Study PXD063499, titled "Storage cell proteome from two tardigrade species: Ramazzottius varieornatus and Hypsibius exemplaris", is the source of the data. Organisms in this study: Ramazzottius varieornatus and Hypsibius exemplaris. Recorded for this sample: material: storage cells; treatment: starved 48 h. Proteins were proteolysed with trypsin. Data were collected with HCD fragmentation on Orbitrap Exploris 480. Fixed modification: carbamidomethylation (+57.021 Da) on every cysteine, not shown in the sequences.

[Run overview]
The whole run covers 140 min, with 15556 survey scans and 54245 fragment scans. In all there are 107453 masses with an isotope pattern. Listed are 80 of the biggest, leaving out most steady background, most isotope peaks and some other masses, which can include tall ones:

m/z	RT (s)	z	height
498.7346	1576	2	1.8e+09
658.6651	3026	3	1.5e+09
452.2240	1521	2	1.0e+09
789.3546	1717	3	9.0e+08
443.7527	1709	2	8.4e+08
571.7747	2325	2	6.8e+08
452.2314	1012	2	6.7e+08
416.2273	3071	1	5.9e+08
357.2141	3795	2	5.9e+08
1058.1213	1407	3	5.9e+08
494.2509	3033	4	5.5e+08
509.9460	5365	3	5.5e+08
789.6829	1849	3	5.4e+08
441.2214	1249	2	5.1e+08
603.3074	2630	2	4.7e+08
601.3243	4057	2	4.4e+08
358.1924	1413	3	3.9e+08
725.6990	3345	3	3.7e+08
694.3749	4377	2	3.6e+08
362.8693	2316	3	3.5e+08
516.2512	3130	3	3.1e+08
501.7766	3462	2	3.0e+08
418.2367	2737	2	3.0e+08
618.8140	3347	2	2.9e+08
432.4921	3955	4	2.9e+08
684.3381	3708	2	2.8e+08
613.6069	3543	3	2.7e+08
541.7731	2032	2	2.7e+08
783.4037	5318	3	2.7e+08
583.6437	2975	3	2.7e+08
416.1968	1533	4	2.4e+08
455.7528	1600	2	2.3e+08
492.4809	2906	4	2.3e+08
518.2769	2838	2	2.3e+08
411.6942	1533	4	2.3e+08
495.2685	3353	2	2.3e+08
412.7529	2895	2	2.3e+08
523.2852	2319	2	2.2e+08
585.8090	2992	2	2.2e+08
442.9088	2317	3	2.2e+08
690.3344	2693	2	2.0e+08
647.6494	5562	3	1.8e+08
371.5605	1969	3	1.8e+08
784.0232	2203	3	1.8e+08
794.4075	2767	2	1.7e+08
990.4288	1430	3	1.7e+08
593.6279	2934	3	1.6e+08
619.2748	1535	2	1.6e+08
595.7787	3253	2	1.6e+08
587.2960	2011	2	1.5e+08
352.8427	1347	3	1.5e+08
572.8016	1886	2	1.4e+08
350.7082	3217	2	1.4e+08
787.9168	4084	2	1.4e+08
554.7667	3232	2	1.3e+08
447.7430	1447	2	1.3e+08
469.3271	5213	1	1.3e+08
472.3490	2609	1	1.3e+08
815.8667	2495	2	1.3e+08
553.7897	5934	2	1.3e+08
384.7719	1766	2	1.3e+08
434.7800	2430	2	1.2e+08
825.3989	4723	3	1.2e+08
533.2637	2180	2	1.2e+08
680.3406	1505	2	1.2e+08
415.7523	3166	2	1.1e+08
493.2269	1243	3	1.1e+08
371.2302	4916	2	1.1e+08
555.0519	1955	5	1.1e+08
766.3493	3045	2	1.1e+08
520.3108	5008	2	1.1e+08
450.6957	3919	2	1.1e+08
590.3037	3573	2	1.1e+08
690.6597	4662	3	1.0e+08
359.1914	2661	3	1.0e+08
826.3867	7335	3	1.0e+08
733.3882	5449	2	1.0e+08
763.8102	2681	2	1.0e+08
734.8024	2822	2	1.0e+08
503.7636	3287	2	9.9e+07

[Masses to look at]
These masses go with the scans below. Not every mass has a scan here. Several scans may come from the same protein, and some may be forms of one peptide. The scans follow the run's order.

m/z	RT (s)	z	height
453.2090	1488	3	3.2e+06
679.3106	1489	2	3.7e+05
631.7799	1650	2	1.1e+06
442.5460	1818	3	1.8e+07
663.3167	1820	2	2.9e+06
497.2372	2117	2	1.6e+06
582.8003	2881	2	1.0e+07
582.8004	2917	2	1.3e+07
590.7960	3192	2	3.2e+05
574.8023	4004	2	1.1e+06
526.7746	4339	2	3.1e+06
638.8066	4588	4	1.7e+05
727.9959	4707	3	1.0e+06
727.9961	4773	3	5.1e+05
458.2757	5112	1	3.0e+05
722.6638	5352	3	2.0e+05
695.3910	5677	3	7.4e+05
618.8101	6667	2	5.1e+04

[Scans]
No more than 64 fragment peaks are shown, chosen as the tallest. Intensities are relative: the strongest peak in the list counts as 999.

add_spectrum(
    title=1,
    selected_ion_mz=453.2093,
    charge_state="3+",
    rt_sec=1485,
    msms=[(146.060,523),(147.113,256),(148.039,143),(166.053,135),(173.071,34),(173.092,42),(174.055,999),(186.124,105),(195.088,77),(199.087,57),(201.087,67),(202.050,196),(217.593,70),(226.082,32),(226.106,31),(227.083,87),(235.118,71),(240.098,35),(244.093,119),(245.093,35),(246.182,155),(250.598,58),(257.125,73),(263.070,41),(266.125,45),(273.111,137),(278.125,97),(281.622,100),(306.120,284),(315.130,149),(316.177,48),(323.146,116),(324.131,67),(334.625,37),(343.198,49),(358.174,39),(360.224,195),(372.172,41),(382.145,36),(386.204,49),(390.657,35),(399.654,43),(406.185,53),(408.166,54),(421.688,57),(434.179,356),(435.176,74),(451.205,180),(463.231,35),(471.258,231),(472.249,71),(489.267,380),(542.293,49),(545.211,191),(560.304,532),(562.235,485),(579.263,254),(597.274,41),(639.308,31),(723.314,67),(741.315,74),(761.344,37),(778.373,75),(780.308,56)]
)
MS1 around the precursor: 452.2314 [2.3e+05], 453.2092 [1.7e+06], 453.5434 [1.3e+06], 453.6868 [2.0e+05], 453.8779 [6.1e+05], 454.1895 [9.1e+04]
Putative peptide: EGHQQW(+31.99)AENVK (90%)
Assignments: 147.11 (y1), 173.09 (internal AE-CO), 195.09 (internal GH), 201.09 (internal AE), 217.59 (b4-H2O(2+)), 226.08 (internal EN-H2O), 244.09 (internal EN), 246.18 (y2), 257.13 (internal QQ), 266.13 (internal HQ), 281.62 (b5-H2O(2+)), 306.12 (b3-H2O), 315.13 (internal AEN), 323.15 (internal GHQ), 324.13 (b3), 343.20 (y3-NH3), 360.22 (y3), 390.66 (b6-H2O(2+)), 434.18 (b4-H2O), 435.18 (b7(2+)), 451.21 (internal GHQQ), 471.26 (y4-H2O), 489.27 (y4), 542.29 (y5-H2O), 560.30 (y5), 562.24 (b5-H2O), 761.34 (y6-NH3), 778.37 (y6), 780.31 (b6-H2O)

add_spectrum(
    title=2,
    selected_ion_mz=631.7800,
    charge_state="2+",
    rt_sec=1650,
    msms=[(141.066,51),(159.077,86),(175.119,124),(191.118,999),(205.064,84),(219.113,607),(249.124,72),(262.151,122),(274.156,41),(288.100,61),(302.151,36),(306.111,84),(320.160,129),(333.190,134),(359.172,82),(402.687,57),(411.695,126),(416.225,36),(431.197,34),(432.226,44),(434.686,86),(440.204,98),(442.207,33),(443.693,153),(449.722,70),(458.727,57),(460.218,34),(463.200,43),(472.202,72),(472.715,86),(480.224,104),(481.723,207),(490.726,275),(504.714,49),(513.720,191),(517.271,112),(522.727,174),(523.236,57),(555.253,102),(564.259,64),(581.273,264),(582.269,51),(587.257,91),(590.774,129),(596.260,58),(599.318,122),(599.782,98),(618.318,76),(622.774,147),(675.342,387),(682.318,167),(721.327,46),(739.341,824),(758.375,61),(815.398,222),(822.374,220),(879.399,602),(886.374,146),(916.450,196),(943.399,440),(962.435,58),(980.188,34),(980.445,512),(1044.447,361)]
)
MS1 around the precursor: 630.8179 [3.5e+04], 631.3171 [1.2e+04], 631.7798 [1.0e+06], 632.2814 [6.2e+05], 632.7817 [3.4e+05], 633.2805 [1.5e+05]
Putative peptide: AFTGM(+15.99)GTTM(+15.99)ASR (99%)
Assignments: 141.07 (internal TG-H2O), 159.08 (internal TG), 175.12 (y1), 191.12 (a2), 205.06 (internal GM(+15.99)), 219.11 (b2), 249.12 (internal FT), 262.15 (y2), 288.10 (internal TGM(+15.99)-H2O), 302.15 (b3-H2O), 306.11 (internal TGM(+15.99)), 320.16 (b3), 333.19 (y3), 359.17 (b4-H2O), 411.70 (y8-CH4SO(2+)), 416.23 (y4-CH4SO), 434.69 (y8-H2O(2+)), 440.20 (y9-CH4SO(2+)), 443.69 (y8(2+)), 460.22 (b5-CH4SO), 463.20 (y4-NH3), 472.20 (y9(2+)), 480.22 (y4), 490.73 (y10-CH4SO(2+)), 513.72 (y10-H2O(2+)), 517.27 (y5-CH4SO), 522.73 (y10(2+)), 564.26 (y11-CH4SO(2+)), 581.27 (y5), 587.26 (y11-H2O(2+)), 596.26 (y11(2+)), 599.78 (precursor-CH4SO(2+)), 618.32 (y6-CH4SO), 622.77 (precursor-H2O(2+)), 675.34 (y7-CH4SO), 682.32 (y6), 721.33 (y7-H2O), 739.34 (y7), 822.37 (y8-CH4SO), 879.40 (y9-CH4SO), 886.37 (y8), 943.40 (y9), 980.45 (y10-CH4SO), 1044.45 (y10)

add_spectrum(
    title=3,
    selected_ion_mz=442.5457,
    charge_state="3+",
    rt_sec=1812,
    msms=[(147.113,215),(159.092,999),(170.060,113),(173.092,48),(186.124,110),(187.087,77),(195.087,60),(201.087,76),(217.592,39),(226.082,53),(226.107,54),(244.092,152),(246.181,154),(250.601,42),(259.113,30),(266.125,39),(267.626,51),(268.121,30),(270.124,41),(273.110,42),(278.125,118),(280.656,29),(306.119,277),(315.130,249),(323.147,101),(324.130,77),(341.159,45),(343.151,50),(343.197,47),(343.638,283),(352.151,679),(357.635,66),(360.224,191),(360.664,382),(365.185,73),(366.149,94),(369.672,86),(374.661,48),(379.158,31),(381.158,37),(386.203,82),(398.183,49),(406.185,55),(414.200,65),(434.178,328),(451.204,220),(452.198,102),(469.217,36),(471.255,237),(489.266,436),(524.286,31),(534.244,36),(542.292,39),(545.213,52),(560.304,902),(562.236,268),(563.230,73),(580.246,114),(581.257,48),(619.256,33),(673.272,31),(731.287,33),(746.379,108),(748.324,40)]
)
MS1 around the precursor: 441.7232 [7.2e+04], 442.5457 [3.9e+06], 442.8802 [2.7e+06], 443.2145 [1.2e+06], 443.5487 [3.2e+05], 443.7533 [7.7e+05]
Against scan 1, this peptide measures about 31.99 Da lighter. The peaks in common include scan 1's b3, y1, y2, y3, y4 and y5. Moved by the same mass: that scan's y6 to 746.38.
Putative peptide: EGHQQWAENVK (99%)
Assignments: 147.11 (y1), 159.09 (W immonium), 173.09 (internal AE-CO), 195.09 (internal GH), 201.09 (internal AE), 217.59 (b4-H2O(2+)), 226.08 (internal EN-H2O), 244.09 (internal EN), 246.18 (y2), 266.13 (internal HQ), 280.66 (y5(2+)), 306.12 (b3-H2O), 315.13 (internal AEN), 323.15 (internal GHQ), 324.13 (b3), 343.20 (y3-NH3), 360.22 (y3), 365.19 (y6-NH3(2+)), 374.66 (b6-H2O(2+)), 414.20 (internal AENV), 434.18 (b4-H2O), 451.20 (internal GHQQ), 471.26 (y4-H2O), 489.27 (y4), 542.29 (y5-H2O), 560.30 (y5), 562.24 (b5-H2O), 580.25 (b5), 581.26 (b10-H2O(2+)), 746.38 (y6), 748.32 (b6-H2O)

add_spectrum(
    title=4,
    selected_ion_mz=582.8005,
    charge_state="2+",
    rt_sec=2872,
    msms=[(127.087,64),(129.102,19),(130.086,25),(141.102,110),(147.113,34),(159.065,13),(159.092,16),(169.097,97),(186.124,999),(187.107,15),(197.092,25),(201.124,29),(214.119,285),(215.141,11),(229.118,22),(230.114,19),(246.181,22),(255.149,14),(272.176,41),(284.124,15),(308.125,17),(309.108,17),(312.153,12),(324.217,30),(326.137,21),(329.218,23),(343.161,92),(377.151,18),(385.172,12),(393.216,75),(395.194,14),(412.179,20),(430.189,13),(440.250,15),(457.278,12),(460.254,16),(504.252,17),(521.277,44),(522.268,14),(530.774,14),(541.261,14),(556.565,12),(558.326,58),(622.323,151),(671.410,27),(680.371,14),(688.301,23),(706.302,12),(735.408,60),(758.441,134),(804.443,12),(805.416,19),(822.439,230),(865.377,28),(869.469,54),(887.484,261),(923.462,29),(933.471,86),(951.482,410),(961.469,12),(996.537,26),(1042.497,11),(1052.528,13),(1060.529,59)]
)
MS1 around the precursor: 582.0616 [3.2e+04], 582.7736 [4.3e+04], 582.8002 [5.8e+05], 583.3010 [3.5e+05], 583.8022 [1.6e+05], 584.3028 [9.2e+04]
Putative peptide: NVESLTQM(+15.99)VK (99%)
Assignments: 129.10 (y1-H2O), 130.09 (y1-NH3), 147.11 (y1), 186.12 (a2), 197.09 (b2-NH3), 201.12 (internal SL), 214.12 (b2), 229.12 (internal VE), 230.11 (internal TQ), 246.18 (y2), 326.14 (b3-NH3), 329.22 (y3-CH4SO), 343.16 (b3), 377.15 (internal TQM(+15.99)), 393.22 (y3), 412.18 (b4-H2O), 430.19 (b4), 457.28 (y4-CH4SO), 504.25 (y4-NH3), 521.28 (y4), 558.33 (y5-CH4SO), 622.32 (y5), 671.41 (y6-CH4SO), 735.41 (y6), 758.44 (y7-CH4SO), 805.42 (y7-NH3), 822.44 (y7), 887.48 (y8-CH4SO), 933.47 (y8-H2O), 951.48 (y8)

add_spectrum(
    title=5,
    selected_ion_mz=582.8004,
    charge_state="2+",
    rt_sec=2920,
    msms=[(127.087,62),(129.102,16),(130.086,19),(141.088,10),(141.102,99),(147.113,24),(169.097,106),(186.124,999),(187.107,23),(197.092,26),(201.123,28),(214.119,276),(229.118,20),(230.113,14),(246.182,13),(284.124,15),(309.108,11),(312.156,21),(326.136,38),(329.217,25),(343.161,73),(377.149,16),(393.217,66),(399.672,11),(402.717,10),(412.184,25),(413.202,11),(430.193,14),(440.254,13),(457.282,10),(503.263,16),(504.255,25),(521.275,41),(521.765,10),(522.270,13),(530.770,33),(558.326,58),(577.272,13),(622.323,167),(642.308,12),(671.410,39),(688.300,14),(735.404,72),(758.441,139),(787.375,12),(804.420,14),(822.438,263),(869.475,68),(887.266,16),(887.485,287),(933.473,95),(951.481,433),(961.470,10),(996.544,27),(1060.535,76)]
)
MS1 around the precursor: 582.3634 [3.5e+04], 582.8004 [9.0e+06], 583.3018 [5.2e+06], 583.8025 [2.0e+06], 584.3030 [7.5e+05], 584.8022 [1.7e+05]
The same precursor as scan 4. Recurring here: that scan's y1, y2, y3, y4, y5, y6, y7 and y8.
Putative peptide: NVESLTQM(+15.99)VK (99%)
Assignments: 129.10 (y1-H2O), 130.09 (y1-NH3), 147.11 (y1), 186.12 (a2), 197.09 (b2-NH3), 201.12 (internal SL), 214.12 (b2), 229.12 (internal VE), 230.11 (internal TQ), 246.18 (y2), 326.14 (b3-NH3), 329.22 (y3-CH4SO), 343.16 (b3), 377.15 (internal TQM(+15.99)), 393.22 (y3), 402.72 (y7-H2O(2+)), 412.18 (b4-H2O), 430.19 (b4), 503.26 (y4-H2O), 521.28 (y4), 558.33 (y5-CH4SO), 622.32 (y5), 671.41 (y6-CH4SO), 735.40 (y6), 758.44 (y7-CH4SO), 822.44 (y7), 887.49 (y8-CH4SO), 933.47 (y8-H2O), 951.48 (y8)

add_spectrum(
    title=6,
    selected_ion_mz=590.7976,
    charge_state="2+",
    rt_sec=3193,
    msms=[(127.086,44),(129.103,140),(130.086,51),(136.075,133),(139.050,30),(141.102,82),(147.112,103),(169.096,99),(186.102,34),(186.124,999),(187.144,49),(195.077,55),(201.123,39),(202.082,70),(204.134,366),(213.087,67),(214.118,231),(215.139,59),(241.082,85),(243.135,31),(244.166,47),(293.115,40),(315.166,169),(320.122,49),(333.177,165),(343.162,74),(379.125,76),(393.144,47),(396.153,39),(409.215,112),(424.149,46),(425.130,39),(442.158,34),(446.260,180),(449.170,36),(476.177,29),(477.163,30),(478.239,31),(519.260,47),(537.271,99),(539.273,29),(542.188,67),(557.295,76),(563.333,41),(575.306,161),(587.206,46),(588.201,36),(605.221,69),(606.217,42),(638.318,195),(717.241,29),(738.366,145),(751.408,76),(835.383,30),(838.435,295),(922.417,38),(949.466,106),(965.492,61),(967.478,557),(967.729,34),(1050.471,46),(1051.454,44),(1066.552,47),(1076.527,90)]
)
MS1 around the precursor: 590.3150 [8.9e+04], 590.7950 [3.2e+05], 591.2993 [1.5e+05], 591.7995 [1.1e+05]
Relative to scan 4, the neutral mass is about 15.99 Da heavier. Recurring here: that scan's b2, b3 and y1. Moved by the same mass: that scan's y3 to 409.22, y4 to 537.27, y5 to 638.32, y6 to 751.41, y7 to 838.44.
Putative peptide: NVESLTQM(+31.99)VK (90%)
Assignments: 129.10 (y1-H2O), 130.09 (y1-NH3), 147.11 (y1), 186.12 (a2), 187.14 (internal LT-CO), 201.12 (internal SL), 214.12 (b2), 215.14 (internal LT), 315.17 (a3), 343.16 (b3), 393.14 (internal TQM(+31.99)), 409.22 (y3), 519.26 (y4-H2O), 537.27 (y4), 638.32 (y5), 751.41 (y6), 838.44 (y7), 949.47 (y8-H2O), 967.48 (y8), 1066.55 (y9)

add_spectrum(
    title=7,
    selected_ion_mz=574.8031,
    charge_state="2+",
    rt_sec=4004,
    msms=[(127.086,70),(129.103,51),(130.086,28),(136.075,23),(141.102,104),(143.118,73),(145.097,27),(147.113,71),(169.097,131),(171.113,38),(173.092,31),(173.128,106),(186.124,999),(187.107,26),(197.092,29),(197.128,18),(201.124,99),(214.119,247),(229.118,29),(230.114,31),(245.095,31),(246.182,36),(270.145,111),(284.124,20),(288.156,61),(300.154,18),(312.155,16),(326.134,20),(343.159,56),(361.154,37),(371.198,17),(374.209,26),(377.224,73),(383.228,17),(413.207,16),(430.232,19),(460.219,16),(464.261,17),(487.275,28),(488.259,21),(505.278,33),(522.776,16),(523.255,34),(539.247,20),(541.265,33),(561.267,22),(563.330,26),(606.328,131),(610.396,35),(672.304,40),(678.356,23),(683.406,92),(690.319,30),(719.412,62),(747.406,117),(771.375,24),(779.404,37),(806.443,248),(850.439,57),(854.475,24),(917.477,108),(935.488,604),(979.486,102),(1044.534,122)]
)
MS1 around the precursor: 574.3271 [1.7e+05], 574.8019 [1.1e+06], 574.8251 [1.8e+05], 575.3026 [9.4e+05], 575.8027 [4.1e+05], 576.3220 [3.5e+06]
Relative to scan 5, the neutral mass is about 15.99 Da lighter. The peaks in common include scan 5's b2, b3, y1 and y2. Moved by the same mass: that scan's y3 to 377.22, y4 to 505.28, y5 to 606.33, y6 to 719.41, y7 to 806.44.
Putative peptide: NVESLTQMVK (99%)
Assignments: 129.10 (y1-H2O), 130.09 (y1-NH3), 147.11 (y1), 173.13 (internal SL-CO), 186.12 (a2), 197.09 (b2-NH3), 201.12 (internal SL), 214.12 (b2), 229.12 (internal VE), 230.11 (internal TQ), 246.18 (y2), 326.13 (b3-NH3), 343.16 (b3), 361.15 (internal TQM), 377.22 (y3), 430.23 (internal SLTQ), 460.22 (internal TQMV), 488.26 (y4-NH3), 505.28 (y4), 606.33 (y5), 719.41 (y6), 806.44 (y7), 917.48 (y8-H2O), 935.49 (y8)

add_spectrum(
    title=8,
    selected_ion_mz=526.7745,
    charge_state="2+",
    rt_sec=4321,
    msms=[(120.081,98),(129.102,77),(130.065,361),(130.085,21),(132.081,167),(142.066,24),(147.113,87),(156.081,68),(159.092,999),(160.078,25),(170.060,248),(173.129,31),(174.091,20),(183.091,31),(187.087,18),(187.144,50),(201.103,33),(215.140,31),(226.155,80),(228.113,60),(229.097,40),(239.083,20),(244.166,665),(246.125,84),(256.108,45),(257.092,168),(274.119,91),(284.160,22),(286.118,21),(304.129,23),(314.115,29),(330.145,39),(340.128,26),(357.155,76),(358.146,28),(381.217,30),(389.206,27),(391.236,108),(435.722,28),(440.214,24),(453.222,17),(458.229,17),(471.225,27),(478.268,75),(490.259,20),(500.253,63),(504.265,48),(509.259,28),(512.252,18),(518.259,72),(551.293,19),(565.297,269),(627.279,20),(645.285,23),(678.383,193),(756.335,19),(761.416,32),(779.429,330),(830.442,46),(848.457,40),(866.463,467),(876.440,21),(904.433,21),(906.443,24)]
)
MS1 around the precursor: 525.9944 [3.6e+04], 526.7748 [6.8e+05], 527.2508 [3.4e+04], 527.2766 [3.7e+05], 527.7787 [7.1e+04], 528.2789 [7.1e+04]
Putative peptide: WSTLSSFPK (99%)
Assignments: 120.08 (F immonium), 129.10 (y1-H2O), 130.09 (y1-NH3), 147.11 (y1), 159.09 (W immonium), 187.14 (internal TL-CO), 215.14 (internal TL), 226.16 (y2-H2O), 244.17 (y2), 246.13 (a2), 256.11 (b2-H2O), 274.12 (b2), 357.16 (b3-H2O), 381.22 (y7-H2O(2+)), 389.21 (internal STLS), 391.24 (y3), 478.27 (y4), 518.26 (precursor-NH3(2+)), 565.30 (y5), 678.38 (y6), 761.42 (y7-H2O), 779.43 (y7), 848.46 (y8-H2O), 866.46 (y8), 906.44 (b8)

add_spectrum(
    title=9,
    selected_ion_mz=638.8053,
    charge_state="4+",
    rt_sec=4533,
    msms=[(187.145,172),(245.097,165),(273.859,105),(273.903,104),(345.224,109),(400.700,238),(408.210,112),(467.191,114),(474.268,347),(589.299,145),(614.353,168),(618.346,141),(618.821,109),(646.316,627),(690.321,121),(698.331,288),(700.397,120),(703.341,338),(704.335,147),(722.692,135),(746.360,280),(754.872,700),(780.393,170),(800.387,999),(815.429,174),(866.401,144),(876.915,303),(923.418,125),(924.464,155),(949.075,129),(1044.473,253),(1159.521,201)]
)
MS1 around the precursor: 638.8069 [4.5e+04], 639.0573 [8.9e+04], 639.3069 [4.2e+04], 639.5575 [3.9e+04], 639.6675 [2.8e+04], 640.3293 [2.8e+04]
Putative peptide: TLRDLTDNDDVHIPM(+15.99)PGGDEGLR (99%)
Assignments: 187.15 (a2), 245.10 (internal PM(+15.99)), 345.22 (y3), 400.70 (y8(2+)), 408.21 (b7(2+)), 467.19 (internal DDVH), 474.27 (y4), 589.30 (y5), 646.32 (y6), 698.33 (b12(2+)), 700.40 (b6), 703.34 (y7), 746.36 (b13-NH3(2+)), 754.87 (b13(2+)), 800.39 (y8), 815.43 (b7), 876.92 (b15(2+)), 1044.47 (y10), 1159.52 (b10)

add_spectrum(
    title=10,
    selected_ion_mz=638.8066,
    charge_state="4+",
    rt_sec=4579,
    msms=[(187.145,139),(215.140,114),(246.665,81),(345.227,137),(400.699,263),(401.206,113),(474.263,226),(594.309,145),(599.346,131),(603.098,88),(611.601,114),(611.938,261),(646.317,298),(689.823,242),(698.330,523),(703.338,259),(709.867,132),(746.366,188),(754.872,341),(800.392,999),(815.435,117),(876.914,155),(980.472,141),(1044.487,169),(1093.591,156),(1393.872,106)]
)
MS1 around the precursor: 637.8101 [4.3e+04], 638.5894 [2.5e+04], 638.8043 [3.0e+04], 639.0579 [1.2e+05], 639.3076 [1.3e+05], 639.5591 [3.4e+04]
The same precursor as scan 9. Recurring here: that scan's b13(2+), b15(2+), y3, y4, y6, y7, y8 and y8(2+).
Putative peptide: TLRDLTDNDDVHIPM(+15.99)PGGDEGLR (99%)
Assignments: 187.15 (a2), 215.14 (b2), 345.23 (y3), 400.70 (y8(2+)), 474.26 (y4), 599.35 (b5), 646.32 (y6), 689.82 (b12-NH3(2+)), 698.33 (b12(2+)), 703.34 (y7), 746.37 (b13-NH3(2+)), 754.87 (b13(2+)), 800.39 (y8), 815.44 (b7), 876.91 (b15(2+)), 1044.49 (b9)

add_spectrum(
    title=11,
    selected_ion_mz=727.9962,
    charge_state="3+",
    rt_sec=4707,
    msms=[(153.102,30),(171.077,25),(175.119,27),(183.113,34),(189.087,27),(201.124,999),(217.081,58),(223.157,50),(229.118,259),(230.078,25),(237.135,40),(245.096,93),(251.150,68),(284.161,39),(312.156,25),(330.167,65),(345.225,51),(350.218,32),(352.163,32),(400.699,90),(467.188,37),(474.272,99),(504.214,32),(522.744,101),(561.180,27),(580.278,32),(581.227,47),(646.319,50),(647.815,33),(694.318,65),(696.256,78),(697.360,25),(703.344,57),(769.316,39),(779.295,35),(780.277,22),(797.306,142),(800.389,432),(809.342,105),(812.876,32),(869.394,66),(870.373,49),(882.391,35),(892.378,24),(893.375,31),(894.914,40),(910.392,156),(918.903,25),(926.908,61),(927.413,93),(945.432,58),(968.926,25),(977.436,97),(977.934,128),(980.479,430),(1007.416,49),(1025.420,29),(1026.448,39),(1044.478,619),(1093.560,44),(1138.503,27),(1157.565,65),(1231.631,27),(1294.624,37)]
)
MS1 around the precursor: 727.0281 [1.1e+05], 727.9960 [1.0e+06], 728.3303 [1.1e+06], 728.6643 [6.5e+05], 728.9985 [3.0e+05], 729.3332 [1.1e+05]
Against scan 9, the neutral mass is about 370.23 Da lighter. The peaks in common include that scan's y3, y4, y6, y7, y8, y8(2+) and y10. Moved by the same mass: scan 9's b6 to 330.17 (b3 here).
Putative peptide: DLTDNDDVHIPM(+15.99)PGGDEGLR (99%)
Assignments: 175.12 (y1), 189.09 (internal TD-CO), 201.12 (a2), 217.08 (internal TD), 223.16 (internal HI-CO), 229.12 (b2), 230.08 (internal DN), 237.14 (internal VH), 245.10 (internal PM(+15.99)), 251.15 (internal HI), 312.16 (b3-H2O), 330.17 (b3), 345.23 (y3), 350.22 (internal VHI), 352.16 (internal DVH), 400.70 (y8(2+)), 467.19 (internal DDVH), 474.27 (y4), 504.21 (b9-H2O(2+)), 522.74 (y10(2+)), 646.32 (y6), 647.82 (y12(2+)), 703.34 (y7), 800.39 (y8), 869.39 (y16(2+)), 894.91 (y17-CH4SO(2+)), 926.91 (y17(2+)), 927.41 (y17(2+) 13C), 945.43 (y18-CH4SO(2+)), 968.93 (y18-NH3(2+)), 977.44 (y18(2+)), 977.93 (y18(2+) 13C), 980.48 (y10-CH4SO), 1007.42 (b9-H2O), 1025.42 (b9), 1044.48 (y10), 1093.56 (y11-CH4SO), 1138.50 (b10), 1157.57 (y11), 1294.62 (y12)

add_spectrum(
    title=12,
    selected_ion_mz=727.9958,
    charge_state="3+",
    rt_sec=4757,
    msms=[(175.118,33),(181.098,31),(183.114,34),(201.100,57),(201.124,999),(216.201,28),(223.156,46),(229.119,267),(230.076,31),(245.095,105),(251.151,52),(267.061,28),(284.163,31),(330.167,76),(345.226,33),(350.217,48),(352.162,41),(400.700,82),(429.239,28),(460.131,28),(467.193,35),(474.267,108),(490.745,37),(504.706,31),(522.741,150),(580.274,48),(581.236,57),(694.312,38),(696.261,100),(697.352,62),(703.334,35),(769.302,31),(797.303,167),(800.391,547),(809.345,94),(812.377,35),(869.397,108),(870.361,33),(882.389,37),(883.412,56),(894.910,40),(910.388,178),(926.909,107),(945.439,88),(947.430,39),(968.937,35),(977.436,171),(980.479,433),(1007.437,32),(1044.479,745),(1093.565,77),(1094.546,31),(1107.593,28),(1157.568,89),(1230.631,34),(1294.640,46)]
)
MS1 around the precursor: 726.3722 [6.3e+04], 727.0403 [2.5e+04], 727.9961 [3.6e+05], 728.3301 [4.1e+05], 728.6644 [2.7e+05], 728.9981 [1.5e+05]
The same precursor as scan 11. Shared peaks include that scan's y8(2+), y10, y10(2+), y11, y12, y16(2+), y17(2+) and y18(2+).
Putative peptide: DLTDNDDVHIPM(+15.99)PGGDEGLR (99%)
Assignments: 175.12 (y1), 201.12 (a2), 223.16 (internal HI-CO), 229.12 (b2), 230.08 (internal DN), 245.10 (internal PM(+15.99)), 251.15 (internal HI), 330.17 (b3), 345.23 (y3), 350.22 (internal VHI), 352.16 (internal DVH), 400.70 (y8(2+)), 460.13 (internal DNDD), 467.19 (internal DDVH), 474.27 (y4), 490.75 (y10-CH4SO(2+)), 504.71 (b9-NH3(2+)), 522.74 (y10(2+)), 697.35 (y13(2+)), 703.33 (y7), 800.39 (y8), 812.38 (y15(2+)), 869.40 (y16(2+)), 870.36 (b8-H2O), 894.91 (y17-CH4SO(2+)), 910.39 (b17-H2O(2+)), 926.91 (y17(2+)), 945.44 (y18-CH4SO(2+)), 947.43 (y9), 977.44 (y18(2+)), 980.48 (y10-CH4SO), 1044.48 (y10), 1093.57 (y11-CH4SO), 1157.57 (y11), 1230.63 (y12-CH4SO), 1294.64 (y12)

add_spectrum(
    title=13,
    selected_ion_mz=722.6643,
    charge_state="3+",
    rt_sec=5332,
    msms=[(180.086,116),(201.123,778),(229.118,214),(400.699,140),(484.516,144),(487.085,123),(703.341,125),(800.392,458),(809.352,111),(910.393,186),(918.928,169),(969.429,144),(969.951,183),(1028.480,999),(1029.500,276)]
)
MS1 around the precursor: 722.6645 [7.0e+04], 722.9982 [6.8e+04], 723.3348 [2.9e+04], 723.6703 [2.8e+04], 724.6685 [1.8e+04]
Against scan 12, the neutral mass is about 15.99 Da lighter. Recurring here: scan 12's b2, y7, y8 and y8(2+). Moved by the same mass, divided by the ion's charge: scan 12's y10 to 1028.48, y17(2+) to 918.93, y18(2+) to 969.43.
Putative peptide: DLTDNDDVHIPMPGGDEGLR (90%)
Assignments: 201.12 (a2), 229.12 (b2), 400.70 (y8(2+)), 703.34 (y7), 800.39 (y8), 910.39 (y17-NH3(2+)), 918.93 (y17(2+)), 969.43 (y18(2+)), 1028.48 (y10)

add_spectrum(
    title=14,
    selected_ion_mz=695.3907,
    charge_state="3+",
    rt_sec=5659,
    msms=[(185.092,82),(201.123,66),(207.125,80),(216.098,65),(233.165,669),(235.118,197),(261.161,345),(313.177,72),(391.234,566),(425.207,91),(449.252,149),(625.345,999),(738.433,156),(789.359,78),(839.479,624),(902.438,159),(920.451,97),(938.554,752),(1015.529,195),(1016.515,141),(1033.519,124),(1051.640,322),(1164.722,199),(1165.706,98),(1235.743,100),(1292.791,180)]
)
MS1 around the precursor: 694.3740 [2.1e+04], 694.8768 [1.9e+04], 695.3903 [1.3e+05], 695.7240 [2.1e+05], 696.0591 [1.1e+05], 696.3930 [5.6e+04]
Putative peptide: IFTTNSQGALIVTIPHPFK (99%)
Assignments: 201.12 (internal VT), 207.13 (internal PH-CO), 216.10 (internal TN), 233.17 (a2), 235.12 (internal PH), 261.16 (b2), 313.18 (y5(2+)), 391.23 (y3), 449.25 (internal TIPH), 625.35 (y5), 738.43 (y6), 839.48 (y7), 902.44 (b9-H2O), 920.45 (b9), 938.55 (y8), 1015.53 (b10-H2O), 1016.52 (b10-NH3), 1033.52 (b10), 1051.64 (y9), 1164.72 (y10), 1235.74 (y11), 1292.79 (y12)

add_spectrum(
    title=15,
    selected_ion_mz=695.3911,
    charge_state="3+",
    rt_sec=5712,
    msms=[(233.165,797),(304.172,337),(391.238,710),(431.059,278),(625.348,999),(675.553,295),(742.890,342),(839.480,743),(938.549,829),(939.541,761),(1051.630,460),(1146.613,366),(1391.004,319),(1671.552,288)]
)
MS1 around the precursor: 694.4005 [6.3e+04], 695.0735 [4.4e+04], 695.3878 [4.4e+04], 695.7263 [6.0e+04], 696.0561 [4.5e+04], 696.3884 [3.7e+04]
The same precursor as scan 14. Shared peaks include that scan's y3, y5, y7, y8 and y9.
Putative peptide: IFTTNSQGALIVTIPHPFK (90%)
Assignments: 233.17 (a2), 391.24 (y3), 625.35 (y5), 839.48 (y7), 938.55 (y8), 1051.63 (y9), 1146.61 (b11)

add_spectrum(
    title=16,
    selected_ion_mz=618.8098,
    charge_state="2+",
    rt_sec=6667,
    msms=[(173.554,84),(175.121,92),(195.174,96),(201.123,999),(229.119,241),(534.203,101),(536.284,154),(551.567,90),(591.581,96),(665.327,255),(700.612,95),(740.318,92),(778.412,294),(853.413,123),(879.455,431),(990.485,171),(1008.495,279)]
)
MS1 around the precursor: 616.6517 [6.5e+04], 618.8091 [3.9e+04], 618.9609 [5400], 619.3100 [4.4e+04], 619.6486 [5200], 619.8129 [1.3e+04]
Putative peptide: DIETIEDFVR (99%)
Assignments: 175.12 (y1), 201.12 (a2), 229.12 (b2), 536.28 (y4), 665.33 (y5), 778.41 (y6), 879.46 (y7), 990.49 (y8-H2O), 1008.50 (y8)

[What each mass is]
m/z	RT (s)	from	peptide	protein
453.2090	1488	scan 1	EGHQQW(+31.99)AENVK	Vitellogenin domain-containing protein (A0A1D1UL60)
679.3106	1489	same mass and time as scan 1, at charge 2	EGHQQW(+31.99)AENVK	Vitellogenin domain-containing protein (A0A1D1UL60)
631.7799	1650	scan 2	AFTGM(+15.99)GTTM(+15.99)ASR	Vitellogenin domain-containing protein (A0A1D1UL60)
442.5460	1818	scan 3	EGHQQWAENVK	Vitellogenin domain-containing protein (A0A1D1UL60)
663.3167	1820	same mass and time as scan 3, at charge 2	EGHQQWAENVK	Vitellogenin domain-containing protein (A0A1D1UL60)
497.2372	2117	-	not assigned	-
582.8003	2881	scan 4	NVESLTQM(+15.99)VK	Vitellogenin domain-containing protein (A0A1D1UL60)
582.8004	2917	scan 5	NVESLTQM(+15.99)VK	Vitellogenin domain-containing protein (A0A1D1UL60)
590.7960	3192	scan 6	NVESLTQM(+31.99)VK	Vitellogenin domain-containing protein (A0A1D1UL60)
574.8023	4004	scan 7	NVESLTQMVK	Vitellogenin domain-containing protein (A0A1D1UL60)
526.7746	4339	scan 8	WSTLSSFPK	Vitellogenin domain-containing protein (A0A1D1UL60)
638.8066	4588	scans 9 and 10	TLRDLTDNDDVHIPM(+15.99)PGGDEGLR	Vitellogenin domain-containing protein (A0A1D1UL60)
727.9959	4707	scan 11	DLTDNDDVHIPM(+15.99)PGGDEGLR	Vitellogenin domain-containing protein (A0A1D1UL60)
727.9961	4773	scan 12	DLTDNDDVHIPM(+15.99)PGGDEGLR	Vitellogenin domain-containing protein (A0A1D1UL60)
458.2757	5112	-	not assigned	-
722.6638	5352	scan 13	DLTDNDDVHIPMPGGDEGLR	Vitellogenin domain-containing protein (A0A1D1UL60)
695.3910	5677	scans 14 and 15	IFTTNSQGALIVTIPHPFK	Vitellogenin domain-containing protein (A0A1D1UL60)
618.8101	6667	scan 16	DIETIEDFVR	Vitellogenin domain-containing protein (A0A1D1UL60)

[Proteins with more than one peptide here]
- Scans 1, 2, 3, 4, 5, 6, 7, 8, 9, 10, 11, 12, 13, 14, 15 and 16: 8 peptides of Vitellogenin domain-containing protein (RvY_01091-1, A0A1D1UL60). These scans cover residues 2562-2571, 2578-2599, 2604-2622, 2634-2644, 2650-2672 and 2675-2683 of its 3233 residues.